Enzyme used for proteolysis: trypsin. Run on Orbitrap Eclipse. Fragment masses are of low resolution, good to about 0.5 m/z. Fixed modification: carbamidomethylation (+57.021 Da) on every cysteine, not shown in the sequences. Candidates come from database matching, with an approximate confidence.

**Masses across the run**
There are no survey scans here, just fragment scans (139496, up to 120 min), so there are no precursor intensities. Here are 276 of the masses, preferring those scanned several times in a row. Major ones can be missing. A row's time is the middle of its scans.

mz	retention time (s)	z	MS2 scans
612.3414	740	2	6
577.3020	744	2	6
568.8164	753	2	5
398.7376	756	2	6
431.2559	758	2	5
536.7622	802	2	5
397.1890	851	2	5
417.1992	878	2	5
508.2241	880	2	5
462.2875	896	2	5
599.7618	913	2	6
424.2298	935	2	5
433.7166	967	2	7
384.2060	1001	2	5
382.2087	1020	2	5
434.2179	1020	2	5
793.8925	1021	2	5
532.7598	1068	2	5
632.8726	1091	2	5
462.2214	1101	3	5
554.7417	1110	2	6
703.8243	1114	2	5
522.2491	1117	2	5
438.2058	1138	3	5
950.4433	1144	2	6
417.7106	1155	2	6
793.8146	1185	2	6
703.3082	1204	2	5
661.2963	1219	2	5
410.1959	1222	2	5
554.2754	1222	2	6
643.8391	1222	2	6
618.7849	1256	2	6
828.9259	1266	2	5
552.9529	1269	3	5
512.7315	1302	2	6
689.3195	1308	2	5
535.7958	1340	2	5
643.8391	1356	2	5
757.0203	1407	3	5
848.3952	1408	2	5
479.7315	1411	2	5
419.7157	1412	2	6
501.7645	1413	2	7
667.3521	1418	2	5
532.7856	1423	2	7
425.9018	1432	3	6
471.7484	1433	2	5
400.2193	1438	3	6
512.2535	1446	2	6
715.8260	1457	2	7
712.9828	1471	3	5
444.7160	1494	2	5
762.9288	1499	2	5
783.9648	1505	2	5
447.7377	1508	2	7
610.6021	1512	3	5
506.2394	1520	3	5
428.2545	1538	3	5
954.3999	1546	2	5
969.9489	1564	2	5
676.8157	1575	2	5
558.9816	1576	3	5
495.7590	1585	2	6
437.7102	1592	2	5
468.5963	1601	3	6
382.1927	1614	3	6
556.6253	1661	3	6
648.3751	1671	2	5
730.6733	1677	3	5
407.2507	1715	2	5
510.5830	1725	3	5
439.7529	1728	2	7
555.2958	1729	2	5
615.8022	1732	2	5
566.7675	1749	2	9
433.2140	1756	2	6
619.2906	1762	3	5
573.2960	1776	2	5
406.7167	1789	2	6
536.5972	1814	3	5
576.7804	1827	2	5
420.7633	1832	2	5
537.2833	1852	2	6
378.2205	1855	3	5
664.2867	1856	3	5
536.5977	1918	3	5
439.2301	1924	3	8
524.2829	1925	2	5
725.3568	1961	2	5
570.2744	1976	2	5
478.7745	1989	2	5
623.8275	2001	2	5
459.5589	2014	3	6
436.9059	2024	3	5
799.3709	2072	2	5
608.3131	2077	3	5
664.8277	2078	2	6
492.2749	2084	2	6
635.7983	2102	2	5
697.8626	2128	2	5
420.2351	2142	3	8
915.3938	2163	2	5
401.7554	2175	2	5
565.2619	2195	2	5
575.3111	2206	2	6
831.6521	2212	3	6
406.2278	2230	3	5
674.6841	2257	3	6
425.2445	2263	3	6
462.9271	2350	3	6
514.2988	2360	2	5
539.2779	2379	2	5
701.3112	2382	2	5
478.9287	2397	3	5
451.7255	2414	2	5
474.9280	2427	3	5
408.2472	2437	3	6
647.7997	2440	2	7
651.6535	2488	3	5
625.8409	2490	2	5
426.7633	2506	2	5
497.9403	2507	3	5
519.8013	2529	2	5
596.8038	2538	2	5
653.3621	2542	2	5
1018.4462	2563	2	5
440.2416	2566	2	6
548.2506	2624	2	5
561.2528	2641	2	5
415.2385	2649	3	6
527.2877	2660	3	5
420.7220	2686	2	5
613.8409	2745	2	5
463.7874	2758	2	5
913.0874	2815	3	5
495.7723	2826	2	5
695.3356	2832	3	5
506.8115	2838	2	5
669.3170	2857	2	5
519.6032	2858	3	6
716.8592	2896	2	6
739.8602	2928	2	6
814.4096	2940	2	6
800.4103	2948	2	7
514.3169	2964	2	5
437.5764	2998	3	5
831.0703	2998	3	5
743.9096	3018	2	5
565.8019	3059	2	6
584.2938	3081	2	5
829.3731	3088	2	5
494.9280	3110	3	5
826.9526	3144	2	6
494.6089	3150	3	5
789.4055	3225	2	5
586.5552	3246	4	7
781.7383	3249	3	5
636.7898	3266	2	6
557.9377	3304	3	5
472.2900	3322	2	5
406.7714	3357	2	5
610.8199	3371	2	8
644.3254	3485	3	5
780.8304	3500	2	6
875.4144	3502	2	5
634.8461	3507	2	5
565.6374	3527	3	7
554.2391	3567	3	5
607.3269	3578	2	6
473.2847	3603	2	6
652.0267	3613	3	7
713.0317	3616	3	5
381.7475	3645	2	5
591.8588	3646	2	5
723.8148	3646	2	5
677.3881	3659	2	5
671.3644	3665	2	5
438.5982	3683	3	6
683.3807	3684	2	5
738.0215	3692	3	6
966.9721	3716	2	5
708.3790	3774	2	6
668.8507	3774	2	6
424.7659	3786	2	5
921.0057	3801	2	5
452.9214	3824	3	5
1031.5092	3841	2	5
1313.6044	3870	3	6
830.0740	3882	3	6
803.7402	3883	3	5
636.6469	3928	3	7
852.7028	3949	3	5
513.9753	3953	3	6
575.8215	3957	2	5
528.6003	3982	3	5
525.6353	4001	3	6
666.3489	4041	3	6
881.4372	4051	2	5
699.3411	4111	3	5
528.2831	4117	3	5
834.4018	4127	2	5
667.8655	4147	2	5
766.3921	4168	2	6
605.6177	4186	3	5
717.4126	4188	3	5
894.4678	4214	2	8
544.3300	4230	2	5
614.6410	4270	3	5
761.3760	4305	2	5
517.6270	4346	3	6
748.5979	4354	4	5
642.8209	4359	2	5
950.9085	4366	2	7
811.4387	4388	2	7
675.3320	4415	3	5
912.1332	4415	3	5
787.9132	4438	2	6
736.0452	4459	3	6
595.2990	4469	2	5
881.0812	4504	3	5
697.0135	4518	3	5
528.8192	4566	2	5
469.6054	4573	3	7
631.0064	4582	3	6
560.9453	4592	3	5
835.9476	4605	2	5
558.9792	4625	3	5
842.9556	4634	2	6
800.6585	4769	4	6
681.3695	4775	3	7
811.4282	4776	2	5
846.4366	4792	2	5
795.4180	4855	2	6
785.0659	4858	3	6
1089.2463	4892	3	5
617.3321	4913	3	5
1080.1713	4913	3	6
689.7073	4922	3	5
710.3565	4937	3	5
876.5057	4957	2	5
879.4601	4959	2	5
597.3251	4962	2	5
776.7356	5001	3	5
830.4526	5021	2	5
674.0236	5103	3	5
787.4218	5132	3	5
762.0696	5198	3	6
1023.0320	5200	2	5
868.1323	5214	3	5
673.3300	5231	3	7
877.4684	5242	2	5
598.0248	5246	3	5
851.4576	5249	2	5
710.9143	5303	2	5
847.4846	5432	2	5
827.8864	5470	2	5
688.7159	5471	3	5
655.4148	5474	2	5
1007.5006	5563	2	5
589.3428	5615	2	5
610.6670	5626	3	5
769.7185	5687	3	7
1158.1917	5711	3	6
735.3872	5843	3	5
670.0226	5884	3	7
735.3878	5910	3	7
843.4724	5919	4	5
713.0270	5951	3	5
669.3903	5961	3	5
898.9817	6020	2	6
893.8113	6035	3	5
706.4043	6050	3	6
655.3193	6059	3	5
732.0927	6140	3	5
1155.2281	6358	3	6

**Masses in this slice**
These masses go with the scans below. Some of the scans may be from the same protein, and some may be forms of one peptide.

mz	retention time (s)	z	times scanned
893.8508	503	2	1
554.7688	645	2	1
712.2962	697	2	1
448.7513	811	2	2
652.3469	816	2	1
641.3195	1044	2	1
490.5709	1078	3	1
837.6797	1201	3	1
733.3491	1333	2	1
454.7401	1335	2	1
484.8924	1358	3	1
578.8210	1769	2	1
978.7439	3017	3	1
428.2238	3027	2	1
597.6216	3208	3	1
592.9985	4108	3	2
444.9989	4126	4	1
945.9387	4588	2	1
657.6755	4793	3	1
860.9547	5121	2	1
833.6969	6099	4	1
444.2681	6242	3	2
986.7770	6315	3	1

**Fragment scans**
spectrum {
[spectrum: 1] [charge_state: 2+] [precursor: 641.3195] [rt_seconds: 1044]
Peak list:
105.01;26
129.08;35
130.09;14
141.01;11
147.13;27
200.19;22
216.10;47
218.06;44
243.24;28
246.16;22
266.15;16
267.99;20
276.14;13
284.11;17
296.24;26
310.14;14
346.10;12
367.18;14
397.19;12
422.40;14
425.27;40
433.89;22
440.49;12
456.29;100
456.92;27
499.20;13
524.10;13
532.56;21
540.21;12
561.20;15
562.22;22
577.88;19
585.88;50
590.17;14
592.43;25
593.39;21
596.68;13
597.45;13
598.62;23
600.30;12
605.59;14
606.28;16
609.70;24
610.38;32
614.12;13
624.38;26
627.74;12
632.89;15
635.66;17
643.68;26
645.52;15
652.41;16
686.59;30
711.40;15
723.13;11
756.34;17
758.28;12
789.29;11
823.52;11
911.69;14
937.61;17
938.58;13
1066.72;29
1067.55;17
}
Fragment matches: 147.13 -> y1 +K; 422.40 -> y3 +FK; 592.43 -> y5 +AV; 937.61 -> y8 +DTE; 1066.72 -> y9 +E; 216.10 -> b2 +SQ; 561.20 -> b5 +EDT; 129.08 -> y1-H2O; 938.58 -> y8 isotope; 1067.55 -> y9 isotope
Best hit: SQEDTEAVFKK
Reliability: 70%
Other candidates: other (30%)

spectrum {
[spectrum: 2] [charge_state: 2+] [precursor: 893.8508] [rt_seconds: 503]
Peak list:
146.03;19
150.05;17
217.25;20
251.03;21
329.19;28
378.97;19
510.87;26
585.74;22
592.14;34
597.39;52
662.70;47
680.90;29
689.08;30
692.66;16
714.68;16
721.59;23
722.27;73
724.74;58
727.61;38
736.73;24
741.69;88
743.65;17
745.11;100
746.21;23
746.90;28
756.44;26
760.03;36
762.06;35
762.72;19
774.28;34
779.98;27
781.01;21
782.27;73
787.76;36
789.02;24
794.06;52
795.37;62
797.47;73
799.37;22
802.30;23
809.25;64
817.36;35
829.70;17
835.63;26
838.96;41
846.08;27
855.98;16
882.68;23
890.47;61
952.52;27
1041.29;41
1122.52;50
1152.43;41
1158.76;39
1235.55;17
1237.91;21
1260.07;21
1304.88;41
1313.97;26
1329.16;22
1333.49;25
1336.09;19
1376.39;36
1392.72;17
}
Fragment matches: 794.06 -> y13++; 329.19 -> y3-H2O; 802.30 -> b7-H2O
Best hit: ISM[+15.9949]PSCQDQDDM[+15.9949]AEK
Reliability: 60%
Other candidates: other (40%)

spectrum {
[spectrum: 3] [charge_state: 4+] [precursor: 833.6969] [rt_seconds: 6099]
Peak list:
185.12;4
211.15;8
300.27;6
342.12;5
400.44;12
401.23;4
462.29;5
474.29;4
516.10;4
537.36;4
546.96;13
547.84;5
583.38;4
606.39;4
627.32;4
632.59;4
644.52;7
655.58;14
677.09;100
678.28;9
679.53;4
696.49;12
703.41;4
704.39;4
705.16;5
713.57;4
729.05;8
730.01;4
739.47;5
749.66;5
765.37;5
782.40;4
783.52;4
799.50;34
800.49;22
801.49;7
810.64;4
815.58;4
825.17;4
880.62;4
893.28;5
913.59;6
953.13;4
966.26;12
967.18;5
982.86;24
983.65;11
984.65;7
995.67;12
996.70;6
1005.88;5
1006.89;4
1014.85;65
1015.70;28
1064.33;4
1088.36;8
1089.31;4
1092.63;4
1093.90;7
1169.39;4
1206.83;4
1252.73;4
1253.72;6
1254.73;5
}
Fragment matches: 462.29 -> y4; 966.26 -> y16++; 1014.85 -> y17++ +P; 677.09 -> y17+++; 1064.33 -> y18++ +V; 1169.39 -> y20++ +PL; 583.38 -> b5; 696.49 -> b6 +L; 880.62 -> b8 +LA; 995.67 -> b9 +D; 1092.63 -> b10 +P; 546.96 -> b10++; 996.70 -> b9 isotope
Best hit: LVNQQLLADPLVPPQLTIKDFYM[+15.9949]TDSISR
Reliability: 90%

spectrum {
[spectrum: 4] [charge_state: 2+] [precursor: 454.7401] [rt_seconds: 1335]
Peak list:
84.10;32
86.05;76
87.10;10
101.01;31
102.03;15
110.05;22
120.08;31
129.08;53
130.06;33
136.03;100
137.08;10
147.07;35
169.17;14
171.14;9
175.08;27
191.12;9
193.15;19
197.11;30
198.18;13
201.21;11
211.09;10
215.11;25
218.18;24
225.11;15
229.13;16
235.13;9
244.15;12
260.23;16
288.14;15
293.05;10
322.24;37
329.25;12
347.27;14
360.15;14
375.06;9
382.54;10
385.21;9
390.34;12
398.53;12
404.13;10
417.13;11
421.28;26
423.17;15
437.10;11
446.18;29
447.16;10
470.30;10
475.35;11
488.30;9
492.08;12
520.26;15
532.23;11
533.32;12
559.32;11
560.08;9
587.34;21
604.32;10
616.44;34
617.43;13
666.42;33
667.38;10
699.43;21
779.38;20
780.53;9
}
Fragment matches: 147.07 -> y1 +K; 218.18 -> y2 +A; 347.27 -> y3 +E; 446.18 -> y4 +V; 666.42 -> y6 +GY; 779.38 -> y7 +L; 390.34 -> y7++; 129.08 -> y1-H2O; 225.11 -> b2-H2O; 215.11 -> a2; 86.05 -> L/I immonium; 136.03 -> Y immonium; 447.16 -> y4 isotope; 667.38 -> y6 isotope; 780.53 -> y7 isotope
Best hit: ELGYVEAK
Reliability: 90%

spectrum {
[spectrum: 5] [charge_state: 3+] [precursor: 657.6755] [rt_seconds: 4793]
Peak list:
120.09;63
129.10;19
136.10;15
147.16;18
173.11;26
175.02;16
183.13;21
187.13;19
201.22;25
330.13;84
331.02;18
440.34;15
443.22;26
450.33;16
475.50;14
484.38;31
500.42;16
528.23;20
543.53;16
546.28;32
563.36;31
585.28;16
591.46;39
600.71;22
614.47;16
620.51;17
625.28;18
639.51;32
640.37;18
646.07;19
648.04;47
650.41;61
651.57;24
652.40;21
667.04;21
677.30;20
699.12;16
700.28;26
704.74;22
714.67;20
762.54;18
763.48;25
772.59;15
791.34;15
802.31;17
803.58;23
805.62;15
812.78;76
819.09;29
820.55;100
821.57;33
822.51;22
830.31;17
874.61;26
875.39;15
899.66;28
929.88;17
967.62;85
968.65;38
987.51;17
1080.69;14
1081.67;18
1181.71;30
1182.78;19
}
Fragment matches: 147.16 -> y1 +K; 563.36 -> y5; 650.41 -> y6 +S; 763.48 -> y7 +L; 820.55 -> y8 +G; 967.62 -> y9 +F; 484.38 -> y9++; 1080.69 -> y10 +L; 1181.71 -> y11 +T; 591.46 -> y11++; 648.04 -> y12++ +I; 812.78 -> y15++ +TDI; 201.22 -> b2 +EA; 677.30 -> b6; 805.62 -> b15++; 475.50 -> y9-H2O++; 183.13 -> b2-H2O; 330.13 -> b3-H2O; 546.28 -> b5-H2O; 173.11 -> a2; 704.74 -> y13++ or b13++; 803.58 -> y15-H2O++ or y8-NH3; 120.09 -> F immonium; 651.57 -> y6 isotope; 821.57 -> y8 isotope; 968.65 -> y9 isotope; 1182.78 -> y11 isotope
Best hit: EAM[+15.9949]TDIITLFGLSSNSKK
Reliability: 99%

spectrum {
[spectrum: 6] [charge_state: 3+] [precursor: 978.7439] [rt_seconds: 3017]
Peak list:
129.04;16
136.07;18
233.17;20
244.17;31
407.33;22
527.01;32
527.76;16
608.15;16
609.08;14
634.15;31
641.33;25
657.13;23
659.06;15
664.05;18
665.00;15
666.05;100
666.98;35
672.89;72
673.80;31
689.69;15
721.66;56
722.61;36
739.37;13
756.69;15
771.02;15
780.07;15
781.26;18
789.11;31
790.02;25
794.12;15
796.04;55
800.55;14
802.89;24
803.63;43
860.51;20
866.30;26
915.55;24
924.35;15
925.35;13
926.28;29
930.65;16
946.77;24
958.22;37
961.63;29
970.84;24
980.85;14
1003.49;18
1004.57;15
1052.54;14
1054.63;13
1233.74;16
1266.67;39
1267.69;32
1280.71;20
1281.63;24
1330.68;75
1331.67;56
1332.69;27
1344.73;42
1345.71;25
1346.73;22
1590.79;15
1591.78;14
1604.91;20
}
Fragment matches: 244.17 -> y2 +PK; 407.33 -> y3 +Y; 1003.49 -> y9; 1233.74 -> y11 +DD; 1330.68 -> y12 +P; 666.05 -> y12++; 1590.79 -> y14 +PY; 796.04 -> y14++; 860.51 -> y15++ +E; 1052.54 -> b8; 527.01 -> b8++; 1344.73 -> b10 +YE; 672.89 -> b10++; 721.66 -> b11++ +P; 1604.91 -> b12 +Y; 802.89 -> b12++; 794.12 -> b12-H2O++; 664.05 -> b16+++ or b10-H2O++; 136.07 -> Y immonium; 1331.67 -> y12 isotope; 1345.71 -> b10 isotope; 1591.78 -> y14 isotope
Best hit: KYNM[+15.9949]RVEDYEPYPDDGM[+15.9949]GYGDYPK
Reliability: 90%

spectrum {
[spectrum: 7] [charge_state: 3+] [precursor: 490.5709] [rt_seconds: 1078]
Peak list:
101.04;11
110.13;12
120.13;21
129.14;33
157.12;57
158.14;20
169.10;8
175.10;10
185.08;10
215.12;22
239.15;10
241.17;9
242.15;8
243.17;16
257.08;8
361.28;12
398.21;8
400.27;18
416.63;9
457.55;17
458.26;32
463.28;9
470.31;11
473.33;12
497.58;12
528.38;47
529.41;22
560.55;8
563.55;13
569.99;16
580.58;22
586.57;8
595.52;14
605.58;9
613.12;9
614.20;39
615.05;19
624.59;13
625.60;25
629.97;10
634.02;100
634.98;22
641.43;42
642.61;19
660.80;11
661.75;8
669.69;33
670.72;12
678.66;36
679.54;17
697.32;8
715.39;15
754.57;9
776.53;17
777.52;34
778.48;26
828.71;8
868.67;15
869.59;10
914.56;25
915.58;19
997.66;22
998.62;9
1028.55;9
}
Fragment matches: 416.63 -> y4; 473.33 -> y5 +G; 457.55 -> b5; 625.60 -> b7 +AP; 997.66 -> b11; 828.71 -> y9-NH3; 157.12 -> a2; 998.62 -> b11 isotope
Best hit: SPGSQAPDEGAGGALR
Reliability: 60%
Other candidates: other (40%)

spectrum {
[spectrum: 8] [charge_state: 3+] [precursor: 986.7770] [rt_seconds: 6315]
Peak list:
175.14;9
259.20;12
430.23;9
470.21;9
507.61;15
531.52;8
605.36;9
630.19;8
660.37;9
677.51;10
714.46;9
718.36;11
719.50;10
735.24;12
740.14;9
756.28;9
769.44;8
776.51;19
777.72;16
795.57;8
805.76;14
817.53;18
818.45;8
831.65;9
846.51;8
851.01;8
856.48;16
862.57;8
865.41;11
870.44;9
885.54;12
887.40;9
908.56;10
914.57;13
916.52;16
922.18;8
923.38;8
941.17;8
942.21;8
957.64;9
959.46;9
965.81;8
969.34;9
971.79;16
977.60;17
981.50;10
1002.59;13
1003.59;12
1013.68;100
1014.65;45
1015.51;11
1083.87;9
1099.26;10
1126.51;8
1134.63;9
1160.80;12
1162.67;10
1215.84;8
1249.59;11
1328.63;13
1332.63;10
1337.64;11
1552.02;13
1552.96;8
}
Fragment matches: 175.14 -> y1 +R; 605.36 -> y6; 718.36 -> y7 +I; 817.53 -> y8 +V; 916.52 -> y9 +V; 1013.68 -> y10 +P; 507.61 -> y10++; 1126.51 -> y11 +I; 660.37 -> b6; 977.60 -> b9 +SET; 1332.63 -> b12 +PEE; 1328.63 -> b24++; 959.46 -> b9-H2O; 714.46 -> b13-H2O++; 818.45 -> y8 isotope; 1014.65 -> y10 isotope
Best hit: NDADDESETPEELEEEIPVVICAAAGR
Reliability: 90%

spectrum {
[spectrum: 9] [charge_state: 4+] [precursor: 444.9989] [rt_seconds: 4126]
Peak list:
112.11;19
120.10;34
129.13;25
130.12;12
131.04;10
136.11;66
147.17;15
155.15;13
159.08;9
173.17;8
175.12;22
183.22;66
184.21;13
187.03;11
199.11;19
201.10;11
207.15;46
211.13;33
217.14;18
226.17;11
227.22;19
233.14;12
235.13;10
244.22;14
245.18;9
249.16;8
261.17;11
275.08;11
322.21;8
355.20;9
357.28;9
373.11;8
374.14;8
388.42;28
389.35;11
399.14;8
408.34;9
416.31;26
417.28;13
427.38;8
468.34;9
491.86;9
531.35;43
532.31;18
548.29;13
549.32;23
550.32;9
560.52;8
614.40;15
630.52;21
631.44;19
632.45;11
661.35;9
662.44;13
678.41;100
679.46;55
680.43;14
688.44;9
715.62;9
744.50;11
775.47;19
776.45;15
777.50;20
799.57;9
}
Fragment matches: 147.17 -> y1 +K; 388.42 -> y3 +KI; 744.50 -> y6 +LQD; 715.62 -> y12++; 235.13 -> b2 +AY; 129.13 -> y1-H2O; 217.14 -> b2-H2O; 207.15 -> a2; 408.34 -> y7++ or b7-H2O++; 136.11 -> Y immonium
Best hit: AYIDKEIEALQDKIK
Reliability: 99%

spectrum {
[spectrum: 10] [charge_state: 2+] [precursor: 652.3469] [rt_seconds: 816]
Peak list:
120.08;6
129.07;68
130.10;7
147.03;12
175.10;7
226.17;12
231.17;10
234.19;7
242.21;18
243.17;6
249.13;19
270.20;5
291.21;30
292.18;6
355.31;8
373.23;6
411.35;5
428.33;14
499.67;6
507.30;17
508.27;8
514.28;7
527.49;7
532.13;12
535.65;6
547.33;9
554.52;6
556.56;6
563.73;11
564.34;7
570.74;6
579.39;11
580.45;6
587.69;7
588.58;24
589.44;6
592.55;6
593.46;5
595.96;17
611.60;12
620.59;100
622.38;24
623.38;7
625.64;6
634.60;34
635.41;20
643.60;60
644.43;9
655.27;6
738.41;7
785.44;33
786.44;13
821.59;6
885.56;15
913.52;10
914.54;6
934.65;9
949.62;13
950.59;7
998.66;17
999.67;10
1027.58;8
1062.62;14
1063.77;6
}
Fragment matches: 234.19 -> y2 +SK; 291.21 -> y3 +G; 428.33 -> y4 +H; 655.27 -> y6 +QV; 949.62 -> y8 +M[+15.9949]M[+15.9949]; 1062.62 -> y9 +I; 532.13 -> y9++; 595.96 -> y10++ +K; 242.21 -> b2 +LK; 355.31 -> b3 +I; 507.30 -> b8++; 579.39 -> b10++ +GS; 129.07 -> y1-H2O; 411.35 -> y4-NH3; 785.44 -> y7-NH3; 643.60 -> p-H2O++; 786.44 -> y7-NH3 isotope; 950.59 -> y8 isotope; 1063.77 -> y9 isotope
Best hit: LKIM[+15.9949]M[+15.9949]QVHGSK
Reliability: 99%

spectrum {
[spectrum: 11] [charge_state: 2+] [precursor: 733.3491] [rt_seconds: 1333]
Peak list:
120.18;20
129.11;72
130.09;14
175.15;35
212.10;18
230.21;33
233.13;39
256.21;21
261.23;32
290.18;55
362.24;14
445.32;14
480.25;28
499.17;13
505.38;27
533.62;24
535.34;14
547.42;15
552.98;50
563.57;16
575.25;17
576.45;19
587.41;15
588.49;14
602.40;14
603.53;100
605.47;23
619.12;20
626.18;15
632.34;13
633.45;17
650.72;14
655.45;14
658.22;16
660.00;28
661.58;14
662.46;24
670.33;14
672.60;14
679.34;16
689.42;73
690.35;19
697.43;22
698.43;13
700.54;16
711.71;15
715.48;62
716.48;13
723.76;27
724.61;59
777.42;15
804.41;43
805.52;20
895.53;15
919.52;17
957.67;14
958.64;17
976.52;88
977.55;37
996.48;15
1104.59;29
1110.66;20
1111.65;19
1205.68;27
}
Fragment matches: 175.15 -> y1 +R; 290.18 -> y2 +D; 575.25 -> y5 +AVD; 689.42 -> y6 +N; 804.41 -> y7 +N[+0.9840]; 919.52 -> y8 +D; 976.52 -> y9 +G; 1104.59 -> y10 +K; 552.98 -> y10++; 1205.68 -> y11 +T; 603.53 -> y11++; 660.00 -> y12++ +L; 261.23 -> b2 +FL; 362.24 -> b3 +T; 547.42 -> b5 +KG; 662.46 -> b6 +D; 777.42 -> b7 +N[+0.9840]; 233.13 -> a2; 724.61 -> p-H2O++; 690.35 -> y6 isotope; 805.52 -> y7 isotope; 977.55 -> y9 isotope
Best hit: FLTKGDN[+0.9840]NAVDDR
Reliability: 90%
Other candidates: FLTKGDNN[+0.9840]AVDDR (10%)

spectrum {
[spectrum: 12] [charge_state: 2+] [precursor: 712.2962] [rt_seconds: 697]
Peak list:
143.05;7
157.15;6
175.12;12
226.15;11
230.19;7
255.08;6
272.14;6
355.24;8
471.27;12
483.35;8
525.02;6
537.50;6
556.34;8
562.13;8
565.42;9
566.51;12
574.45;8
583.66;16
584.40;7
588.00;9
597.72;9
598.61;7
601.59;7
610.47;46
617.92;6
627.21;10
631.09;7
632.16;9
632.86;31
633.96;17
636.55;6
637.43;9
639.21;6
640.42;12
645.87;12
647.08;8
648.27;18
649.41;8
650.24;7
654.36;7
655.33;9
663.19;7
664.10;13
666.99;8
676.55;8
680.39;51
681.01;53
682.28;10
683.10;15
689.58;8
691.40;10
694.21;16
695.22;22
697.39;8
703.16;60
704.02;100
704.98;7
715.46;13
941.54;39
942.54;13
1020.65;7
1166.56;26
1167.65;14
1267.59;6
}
Fragment matches: 175.12 -> y1 +R; 715.46 -> y6; 941.54 -> y8 +PE; 471.27 -> y8++; 1166.56 -> y10 +PQ; 355.24 -> b3 +CPP; 483.35 -> b4 +Q; 157.15 -> y1-H2O; 272.14 -> y3-NH3; 697.39 -> y6-H2O; 691.40 -> b6-H2O; 230.19 -> a2; 703.16 -> p-H2O++; 942.54 -> y8 isotope; 1167.65 -> y10 isotope
Best hit: CPPQPEHCEGGR
Reliability: 99%

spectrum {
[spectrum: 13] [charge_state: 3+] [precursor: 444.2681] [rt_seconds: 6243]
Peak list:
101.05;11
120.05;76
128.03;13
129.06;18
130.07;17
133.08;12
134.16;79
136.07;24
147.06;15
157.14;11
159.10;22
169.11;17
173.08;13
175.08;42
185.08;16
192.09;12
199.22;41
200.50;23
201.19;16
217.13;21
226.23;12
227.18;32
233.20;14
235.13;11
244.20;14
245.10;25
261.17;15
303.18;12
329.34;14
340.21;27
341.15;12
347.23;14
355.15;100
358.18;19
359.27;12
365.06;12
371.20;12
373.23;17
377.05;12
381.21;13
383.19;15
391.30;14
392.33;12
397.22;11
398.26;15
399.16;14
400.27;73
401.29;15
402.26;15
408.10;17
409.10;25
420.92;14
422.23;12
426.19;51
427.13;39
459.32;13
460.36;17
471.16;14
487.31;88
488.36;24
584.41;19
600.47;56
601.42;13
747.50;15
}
Fragment matches: 175.08 -> y1 +R; 303.18 -> y2 +Q; 400.27 -> y3 +P; 747.50 -> y6 +FLS; 227.18 -> b2 +LL; 340.21 -> b3 +L; 584.41 -> b5 +FP; 157.14 -> y1-H2O; 383.19 -> y3-NH3; 199.22 -> a2; 459.32 -> a4; 487.31 -> y4 or b4; 600.47 -> y5 or y10-H2O++; 120.05 -> F immonium; 401.29 -> y3 isotope
Best hit: LLLFPFLSPQR
Reliability: 99%

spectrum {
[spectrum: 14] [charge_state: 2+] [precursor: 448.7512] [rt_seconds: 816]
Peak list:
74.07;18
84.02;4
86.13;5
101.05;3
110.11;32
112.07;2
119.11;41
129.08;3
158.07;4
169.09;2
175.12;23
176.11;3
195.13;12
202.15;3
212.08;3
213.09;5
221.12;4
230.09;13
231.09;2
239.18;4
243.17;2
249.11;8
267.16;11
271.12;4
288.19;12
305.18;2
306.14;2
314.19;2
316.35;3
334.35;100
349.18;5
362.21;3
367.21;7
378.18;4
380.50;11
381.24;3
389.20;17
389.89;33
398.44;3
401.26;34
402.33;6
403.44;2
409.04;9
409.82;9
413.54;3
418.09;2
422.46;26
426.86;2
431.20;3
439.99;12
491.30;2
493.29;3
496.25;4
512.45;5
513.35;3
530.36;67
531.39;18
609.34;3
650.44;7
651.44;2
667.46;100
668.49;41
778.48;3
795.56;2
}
Fragment matches: 175.12 -> y1 +R; 288.19 -> y2 +L; 401.26 -> y3 +I; 530.36 -> y4 +E; 667.46 -> y5 +H; 334.35 -> y5++; 230.09 -> b2 +TQ; 367.21 -> b3 +H; 496.25 -> b4 +E; 609.34 -> b5 +I; 158.07 -> y1-NH3; 650.44 -> y5-NH3; 778.48 -> y6-NH3; 389.20 -> y6-H2O++; 212.08 -> b2-H2O; 213.09 -> b2-NH3; 349.18 -> b3-H2O; 74.07 -> a1; 202.15 -> a2; 439.99 -> p-H2O++; 86.13 -> L/I immonium; 110.11 -> H immonium; 402.33 -> y3 isotope; 531.39 -> y4 isotope; 651.44 -> y5-NH3 isotope; 668.49 -> y5 isotope
Best hit: TQHEILR
Reliability: 95%

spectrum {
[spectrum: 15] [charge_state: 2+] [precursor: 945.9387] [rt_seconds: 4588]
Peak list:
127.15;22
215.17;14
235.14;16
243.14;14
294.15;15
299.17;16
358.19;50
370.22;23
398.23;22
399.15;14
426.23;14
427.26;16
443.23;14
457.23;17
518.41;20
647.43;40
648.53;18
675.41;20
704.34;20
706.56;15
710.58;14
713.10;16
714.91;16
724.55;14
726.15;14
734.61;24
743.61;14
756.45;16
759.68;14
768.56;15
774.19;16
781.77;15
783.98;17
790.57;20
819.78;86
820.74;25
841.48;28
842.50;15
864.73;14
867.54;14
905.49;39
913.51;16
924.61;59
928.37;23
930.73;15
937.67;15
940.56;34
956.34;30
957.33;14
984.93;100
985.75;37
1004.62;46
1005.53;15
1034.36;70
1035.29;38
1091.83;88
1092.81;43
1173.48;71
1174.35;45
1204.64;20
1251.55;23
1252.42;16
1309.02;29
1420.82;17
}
Fragment matches: 294.15 -> y2 +M[+15.9949]K; 457.23 -> y3 +Y; 675.41 -> y5 +FA; 790.57 -> y6 +D; 905.49 -> y7 +N[+0.9840]; 1004.62 -> y8 +V; 1204.64 -> y10 +SI; 1420.82 -> y12 +SE; 243.14 -> b2 +LE; 358.19 -> b3 +D; 774.19 -> b7; 756.45 -> b7-H2O; 215.17 -> a2; 443.23 -> a4; 1005.53 -> y8 isotope
Best hit: LEDLSESIVN[+0.9840]DFAYM[+15.9949]K
Reliability: 90%

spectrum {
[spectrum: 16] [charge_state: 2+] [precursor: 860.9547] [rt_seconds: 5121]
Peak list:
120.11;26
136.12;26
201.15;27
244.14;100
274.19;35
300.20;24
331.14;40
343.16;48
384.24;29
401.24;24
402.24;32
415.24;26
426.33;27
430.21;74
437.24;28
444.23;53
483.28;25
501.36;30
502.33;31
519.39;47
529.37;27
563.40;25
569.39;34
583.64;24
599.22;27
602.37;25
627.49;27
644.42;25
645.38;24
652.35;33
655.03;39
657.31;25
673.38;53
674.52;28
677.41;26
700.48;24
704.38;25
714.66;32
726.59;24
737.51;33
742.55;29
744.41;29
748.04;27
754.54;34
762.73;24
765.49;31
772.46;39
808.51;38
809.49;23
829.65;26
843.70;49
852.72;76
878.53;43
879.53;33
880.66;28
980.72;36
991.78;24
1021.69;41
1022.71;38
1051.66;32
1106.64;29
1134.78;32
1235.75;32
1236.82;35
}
Fragment matches: 502.33 -> y4; 430.21 -> y7++ +EQV; 1021.69 -> y8 +Y; 1134.78 -> y9 +L; 1235.75 -> y10 +T; 300.20 -> b3 +ADI; 415.24 -> b4 +D; 700.48 -> b7 +ATL; 569.39 -> b6-H2O; 136.12 -> Y immonium
Best hit: ADIDATLYEQVILEK
Reliability: 70%
Other candidates: other (30%)

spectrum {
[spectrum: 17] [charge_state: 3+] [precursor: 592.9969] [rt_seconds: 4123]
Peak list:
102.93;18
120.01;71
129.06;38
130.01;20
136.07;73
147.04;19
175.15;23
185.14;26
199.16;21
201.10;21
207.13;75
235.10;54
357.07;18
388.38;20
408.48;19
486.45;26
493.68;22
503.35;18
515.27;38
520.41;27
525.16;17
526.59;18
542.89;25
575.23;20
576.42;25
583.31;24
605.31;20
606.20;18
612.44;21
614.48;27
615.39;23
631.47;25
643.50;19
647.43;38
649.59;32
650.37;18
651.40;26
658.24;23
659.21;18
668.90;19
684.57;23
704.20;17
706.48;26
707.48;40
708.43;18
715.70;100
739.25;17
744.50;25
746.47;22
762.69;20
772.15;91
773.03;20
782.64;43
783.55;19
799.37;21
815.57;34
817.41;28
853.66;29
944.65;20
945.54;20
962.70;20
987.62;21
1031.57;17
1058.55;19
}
Same neutral mass as scan 9, at another charge and at about the same time. The peaks in common include scan 9's b2, y1, y3, y6 and y12++.
Fragment matches: 147.04 -> y1 +K; 388.38 -> y3 +KI; 503.35 -> y4 +D; 631.47 -> y5 +Q; 744.50 -> y6 +L; 815.57 -> y7 +A; 944.65 -> y8 +E; 658.24 -> y11++ +KEI; 715.70 -> y12++ +D; 772.15 -> y13++ +I; 515.27 -> y13+++; 853.66 -> y14++ +Y; 235.10 -> b2 +AY; 962.70 -> b8; 129.06 -> y1-H2O; 614.48 -> y5-NH3; 207.13 -> a2; 408.48 -> y7++ or b7-H2O++; 136.07 -> Y immonium
Best hit: AYIDKEIEALQDKIK
Reliability: 99%

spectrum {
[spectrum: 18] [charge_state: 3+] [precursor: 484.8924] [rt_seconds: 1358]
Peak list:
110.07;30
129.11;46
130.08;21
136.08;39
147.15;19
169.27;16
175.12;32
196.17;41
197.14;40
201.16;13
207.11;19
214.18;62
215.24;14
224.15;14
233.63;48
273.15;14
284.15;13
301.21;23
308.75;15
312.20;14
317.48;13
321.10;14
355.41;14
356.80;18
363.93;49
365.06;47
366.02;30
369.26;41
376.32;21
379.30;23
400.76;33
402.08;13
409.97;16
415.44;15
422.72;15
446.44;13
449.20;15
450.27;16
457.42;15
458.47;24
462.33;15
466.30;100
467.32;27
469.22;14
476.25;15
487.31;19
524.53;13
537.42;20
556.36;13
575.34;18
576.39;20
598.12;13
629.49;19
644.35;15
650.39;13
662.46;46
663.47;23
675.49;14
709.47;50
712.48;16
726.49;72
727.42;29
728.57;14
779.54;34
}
Fragment matches: 175.12 -> y1 +R; 466.30 -> y4 +YAG; 457.42 -> y8++; 726.49 -> b7; 363.93 -> b7++; 214.18 -> y2-H2O; 136.08 -> Y immonium; 467.32 -> y4 isotope
Best hit: TMIPPGECTYAGR
Reliability: 25%
Other candidates: AEGGSCAASAETTLK (15%); other (60%)

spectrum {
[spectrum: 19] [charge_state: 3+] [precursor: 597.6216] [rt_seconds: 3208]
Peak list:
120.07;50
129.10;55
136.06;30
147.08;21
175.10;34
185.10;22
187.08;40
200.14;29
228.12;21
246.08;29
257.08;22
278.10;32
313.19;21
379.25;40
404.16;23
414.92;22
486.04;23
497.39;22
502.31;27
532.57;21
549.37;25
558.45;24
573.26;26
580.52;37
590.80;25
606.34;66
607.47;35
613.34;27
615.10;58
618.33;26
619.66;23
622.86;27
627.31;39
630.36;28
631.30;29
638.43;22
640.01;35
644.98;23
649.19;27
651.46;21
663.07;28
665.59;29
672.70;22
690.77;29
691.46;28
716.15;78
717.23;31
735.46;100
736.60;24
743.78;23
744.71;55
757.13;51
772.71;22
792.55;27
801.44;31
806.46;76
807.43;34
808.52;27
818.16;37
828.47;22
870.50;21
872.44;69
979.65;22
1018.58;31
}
Fragment matches: 175.10 -> y1 +R; 549.37 -> y4 +FQV; 606.34 -> y5 +G; 735.46 -> y6 +E; 806.46 -> y7 +A; 200.14 -> b2 +AQ; 404.16 -> b4 +GM[+15.9949]; 630.36 -> b6 +PE; 801.44 -> b9 +GGG; 872.44 -> b10 +A; 120.07 -> F immonium; 607.47 -> y5 isotope; 736.60 -> y6 isotope; 807.43 -> y7 isotope
Best hit: AQGM[+15.9949]PEGGGALAEGFQVR
Reliability: 99%

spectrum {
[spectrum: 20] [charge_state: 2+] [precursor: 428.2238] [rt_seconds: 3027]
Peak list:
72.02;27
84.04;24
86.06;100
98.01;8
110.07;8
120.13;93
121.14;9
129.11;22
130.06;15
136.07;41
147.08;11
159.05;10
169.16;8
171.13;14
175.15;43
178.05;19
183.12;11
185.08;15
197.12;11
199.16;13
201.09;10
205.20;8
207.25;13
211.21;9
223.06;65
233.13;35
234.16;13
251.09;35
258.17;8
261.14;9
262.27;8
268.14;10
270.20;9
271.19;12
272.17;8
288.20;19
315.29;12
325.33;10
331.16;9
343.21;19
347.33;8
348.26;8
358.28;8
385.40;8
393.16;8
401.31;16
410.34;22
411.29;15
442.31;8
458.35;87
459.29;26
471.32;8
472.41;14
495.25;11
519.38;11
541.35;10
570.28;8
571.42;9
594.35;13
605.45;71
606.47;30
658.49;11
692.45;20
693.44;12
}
Fragment matches: 120.13 -> y1 +T; 251.09 -> y2 +M; 570.28 -> y4 +RY; 185.08 -> b2 +AI; 442.31 -> b4 +TR; 605.45 -> b5 +Y; 268.14 -> b3-H2O; 258.17 -> a3; 86.06 -> L/I immonium; 136.07 -> Y immonium; 606.47 -> b5 isotope
Best hit: AITRYMT
Reliability: 98%

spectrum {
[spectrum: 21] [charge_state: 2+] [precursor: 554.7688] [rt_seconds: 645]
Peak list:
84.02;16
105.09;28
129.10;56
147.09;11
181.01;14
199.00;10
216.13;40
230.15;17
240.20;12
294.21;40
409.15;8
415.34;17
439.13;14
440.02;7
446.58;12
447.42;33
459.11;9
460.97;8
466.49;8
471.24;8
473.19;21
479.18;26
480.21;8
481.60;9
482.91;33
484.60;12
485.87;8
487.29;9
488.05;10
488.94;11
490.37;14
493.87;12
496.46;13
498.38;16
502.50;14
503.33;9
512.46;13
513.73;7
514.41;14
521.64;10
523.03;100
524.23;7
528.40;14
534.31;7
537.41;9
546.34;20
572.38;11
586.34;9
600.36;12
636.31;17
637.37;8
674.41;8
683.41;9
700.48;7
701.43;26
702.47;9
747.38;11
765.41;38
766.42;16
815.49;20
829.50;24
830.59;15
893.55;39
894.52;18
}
Fragment matches: 147.09 -> y1 +K; 294.21 -> y2 +M[+15.9949]; 409.15 -> y3 +D; 636.31 -> y5 +IN; 765.41 -> y6 +E; 893.55 -> y7 +K; 447.42 -> y7++; 216.13 -> b2 +SQ; 473.19 -> b4 +KE; 586.34 -> b5 +I; 700.48 -> b6 +N; 815.49 -> b7 +D; 129.10 -> y1-H2O; 747.38 -> y6-H2O; 683.41 -> b6-NH3; 637.37 -> y5 isotope; 766.42 -> y6 isotope; 894.52 -> y7 isotope
Best hit: SQKEINDM[+15.9949]K
Reliability: 99%

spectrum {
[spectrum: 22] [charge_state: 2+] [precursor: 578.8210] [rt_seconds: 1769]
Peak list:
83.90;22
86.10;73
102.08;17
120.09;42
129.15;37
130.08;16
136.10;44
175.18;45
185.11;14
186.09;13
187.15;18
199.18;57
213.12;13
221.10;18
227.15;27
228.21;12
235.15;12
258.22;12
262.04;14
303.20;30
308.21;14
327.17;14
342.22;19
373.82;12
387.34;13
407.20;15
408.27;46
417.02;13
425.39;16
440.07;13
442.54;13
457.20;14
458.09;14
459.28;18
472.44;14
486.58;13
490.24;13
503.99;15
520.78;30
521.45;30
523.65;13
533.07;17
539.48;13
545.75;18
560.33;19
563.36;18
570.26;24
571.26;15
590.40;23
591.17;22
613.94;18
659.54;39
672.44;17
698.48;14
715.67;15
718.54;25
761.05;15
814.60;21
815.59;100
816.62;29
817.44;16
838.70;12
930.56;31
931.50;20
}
Fragment matches: 175.18 -> y1 +R; 590.40 -> y5; 718.54 -> y6 +Q; 815.59 -> y7 +P; 408.27 -> y7++; 930.56 -> y8 +D; 227.15 -> b2 +LI; 342.22 -> b3 +D; 199.18 -> a2; 816.62 -> y7 isotope; 931.50 -> y8 isotope
Best hit: LIDPQTQVSR
Reliability: 75%
Other candidates: other (25%)

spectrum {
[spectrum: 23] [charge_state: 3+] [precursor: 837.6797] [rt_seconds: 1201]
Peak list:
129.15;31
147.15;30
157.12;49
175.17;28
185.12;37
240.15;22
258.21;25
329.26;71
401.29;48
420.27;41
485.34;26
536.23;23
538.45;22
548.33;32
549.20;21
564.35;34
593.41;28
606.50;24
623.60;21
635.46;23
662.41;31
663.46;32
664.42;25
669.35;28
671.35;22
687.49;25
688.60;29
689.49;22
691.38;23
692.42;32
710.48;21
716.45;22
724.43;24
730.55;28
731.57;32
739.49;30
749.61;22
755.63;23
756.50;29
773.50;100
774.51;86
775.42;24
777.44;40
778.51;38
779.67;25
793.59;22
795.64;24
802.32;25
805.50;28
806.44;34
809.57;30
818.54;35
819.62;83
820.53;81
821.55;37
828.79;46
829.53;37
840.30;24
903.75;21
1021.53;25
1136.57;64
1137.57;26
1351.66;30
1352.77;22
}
Fragment matches: 147.15 -> y1 +K; 420.27 -> y4 +GSE; 548.33 -> y5 +Q; 662.41 -> y6 +N; 777.44 -> y7 +D; 1021.53 -> y9 +DE; 1136.57 -> y10 +N[+0.9840]; 1351.66 -> y12 +SQ; 185.12 -> b2 +AL; 687.49 -> b8; 688.60 -> b14++; 129.15 -> y1-H2O; 669.35 -> b8-H2O; 756.50 -> b9-H2O; 157.12 -> a2; 258.21 -> y2-H2O or a3; 1137.57 -> y10 isotope; 1352.77 -> y12 isotope
Best hit: ALTSADGASEEQSQN[+0.9840]DEDNQGSEK
Reliability: 80%
Other candidates: ALTSADGASEEQSQNDEDN[+0.9840]QGSEK (10%)

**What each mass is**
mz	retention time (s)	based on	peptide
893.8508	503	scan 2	ISM[+15.9949]PSCQDQDDM[+15.9949]AEK (uncertain)
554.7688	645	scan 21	SQKEINDM[+15.9949]K
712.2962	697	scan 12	CPPQPEHCEGGR
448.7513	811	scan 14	TQHEILR
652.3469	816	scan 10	LKIM[+15.9949]M[+15.9949]QVHGSK
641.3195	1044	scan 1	SQEDTEAVFKK (uncertain)
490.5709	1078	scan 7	SPGSQAPDEGAGGALR (uncertain)
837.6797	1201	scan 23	ALTSADGASEEQSQN[+0.9840]DEDNQGSEK (site uncertain)
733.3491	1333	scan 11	FLTKGDN[+0.9840]NAVDDR (site uncertain)
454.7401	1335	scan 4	ELGYVEAK
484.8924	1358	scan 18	TMIPPGECTYAGR (only a guess)
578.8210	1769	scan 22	LIDPQTQVSR (uncertain)
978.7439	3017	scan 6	KYNM[+15.9949]RVEDYEPYPDDGM[+15.9949]GYGDYPK
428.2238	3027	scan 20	AITRYMT
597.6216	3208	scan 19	AQGM[+15.9949]PEGGGALAEGFQVR
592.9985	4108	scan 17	AYIDKEIEALQDKIK
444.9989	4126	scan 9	AYIDKEIEALQDKIK
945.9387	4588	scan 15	LEDLSESIVN[+0.9840]DFAYM[+15.9949]K
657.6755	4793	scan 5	EAM[+15.9949]TDIITLFGLSSNSKK
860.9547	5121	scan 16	ADIDATLYEQVILEK (uncertain)
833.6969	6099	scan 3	LVNQQLLADPLVPPQLTIKDFYM[+15.9949]TDSISR
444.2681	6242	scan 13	LLLFPFLSPQR
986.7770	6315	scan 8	NDADDESETPEELEEEIPVVICAAAGR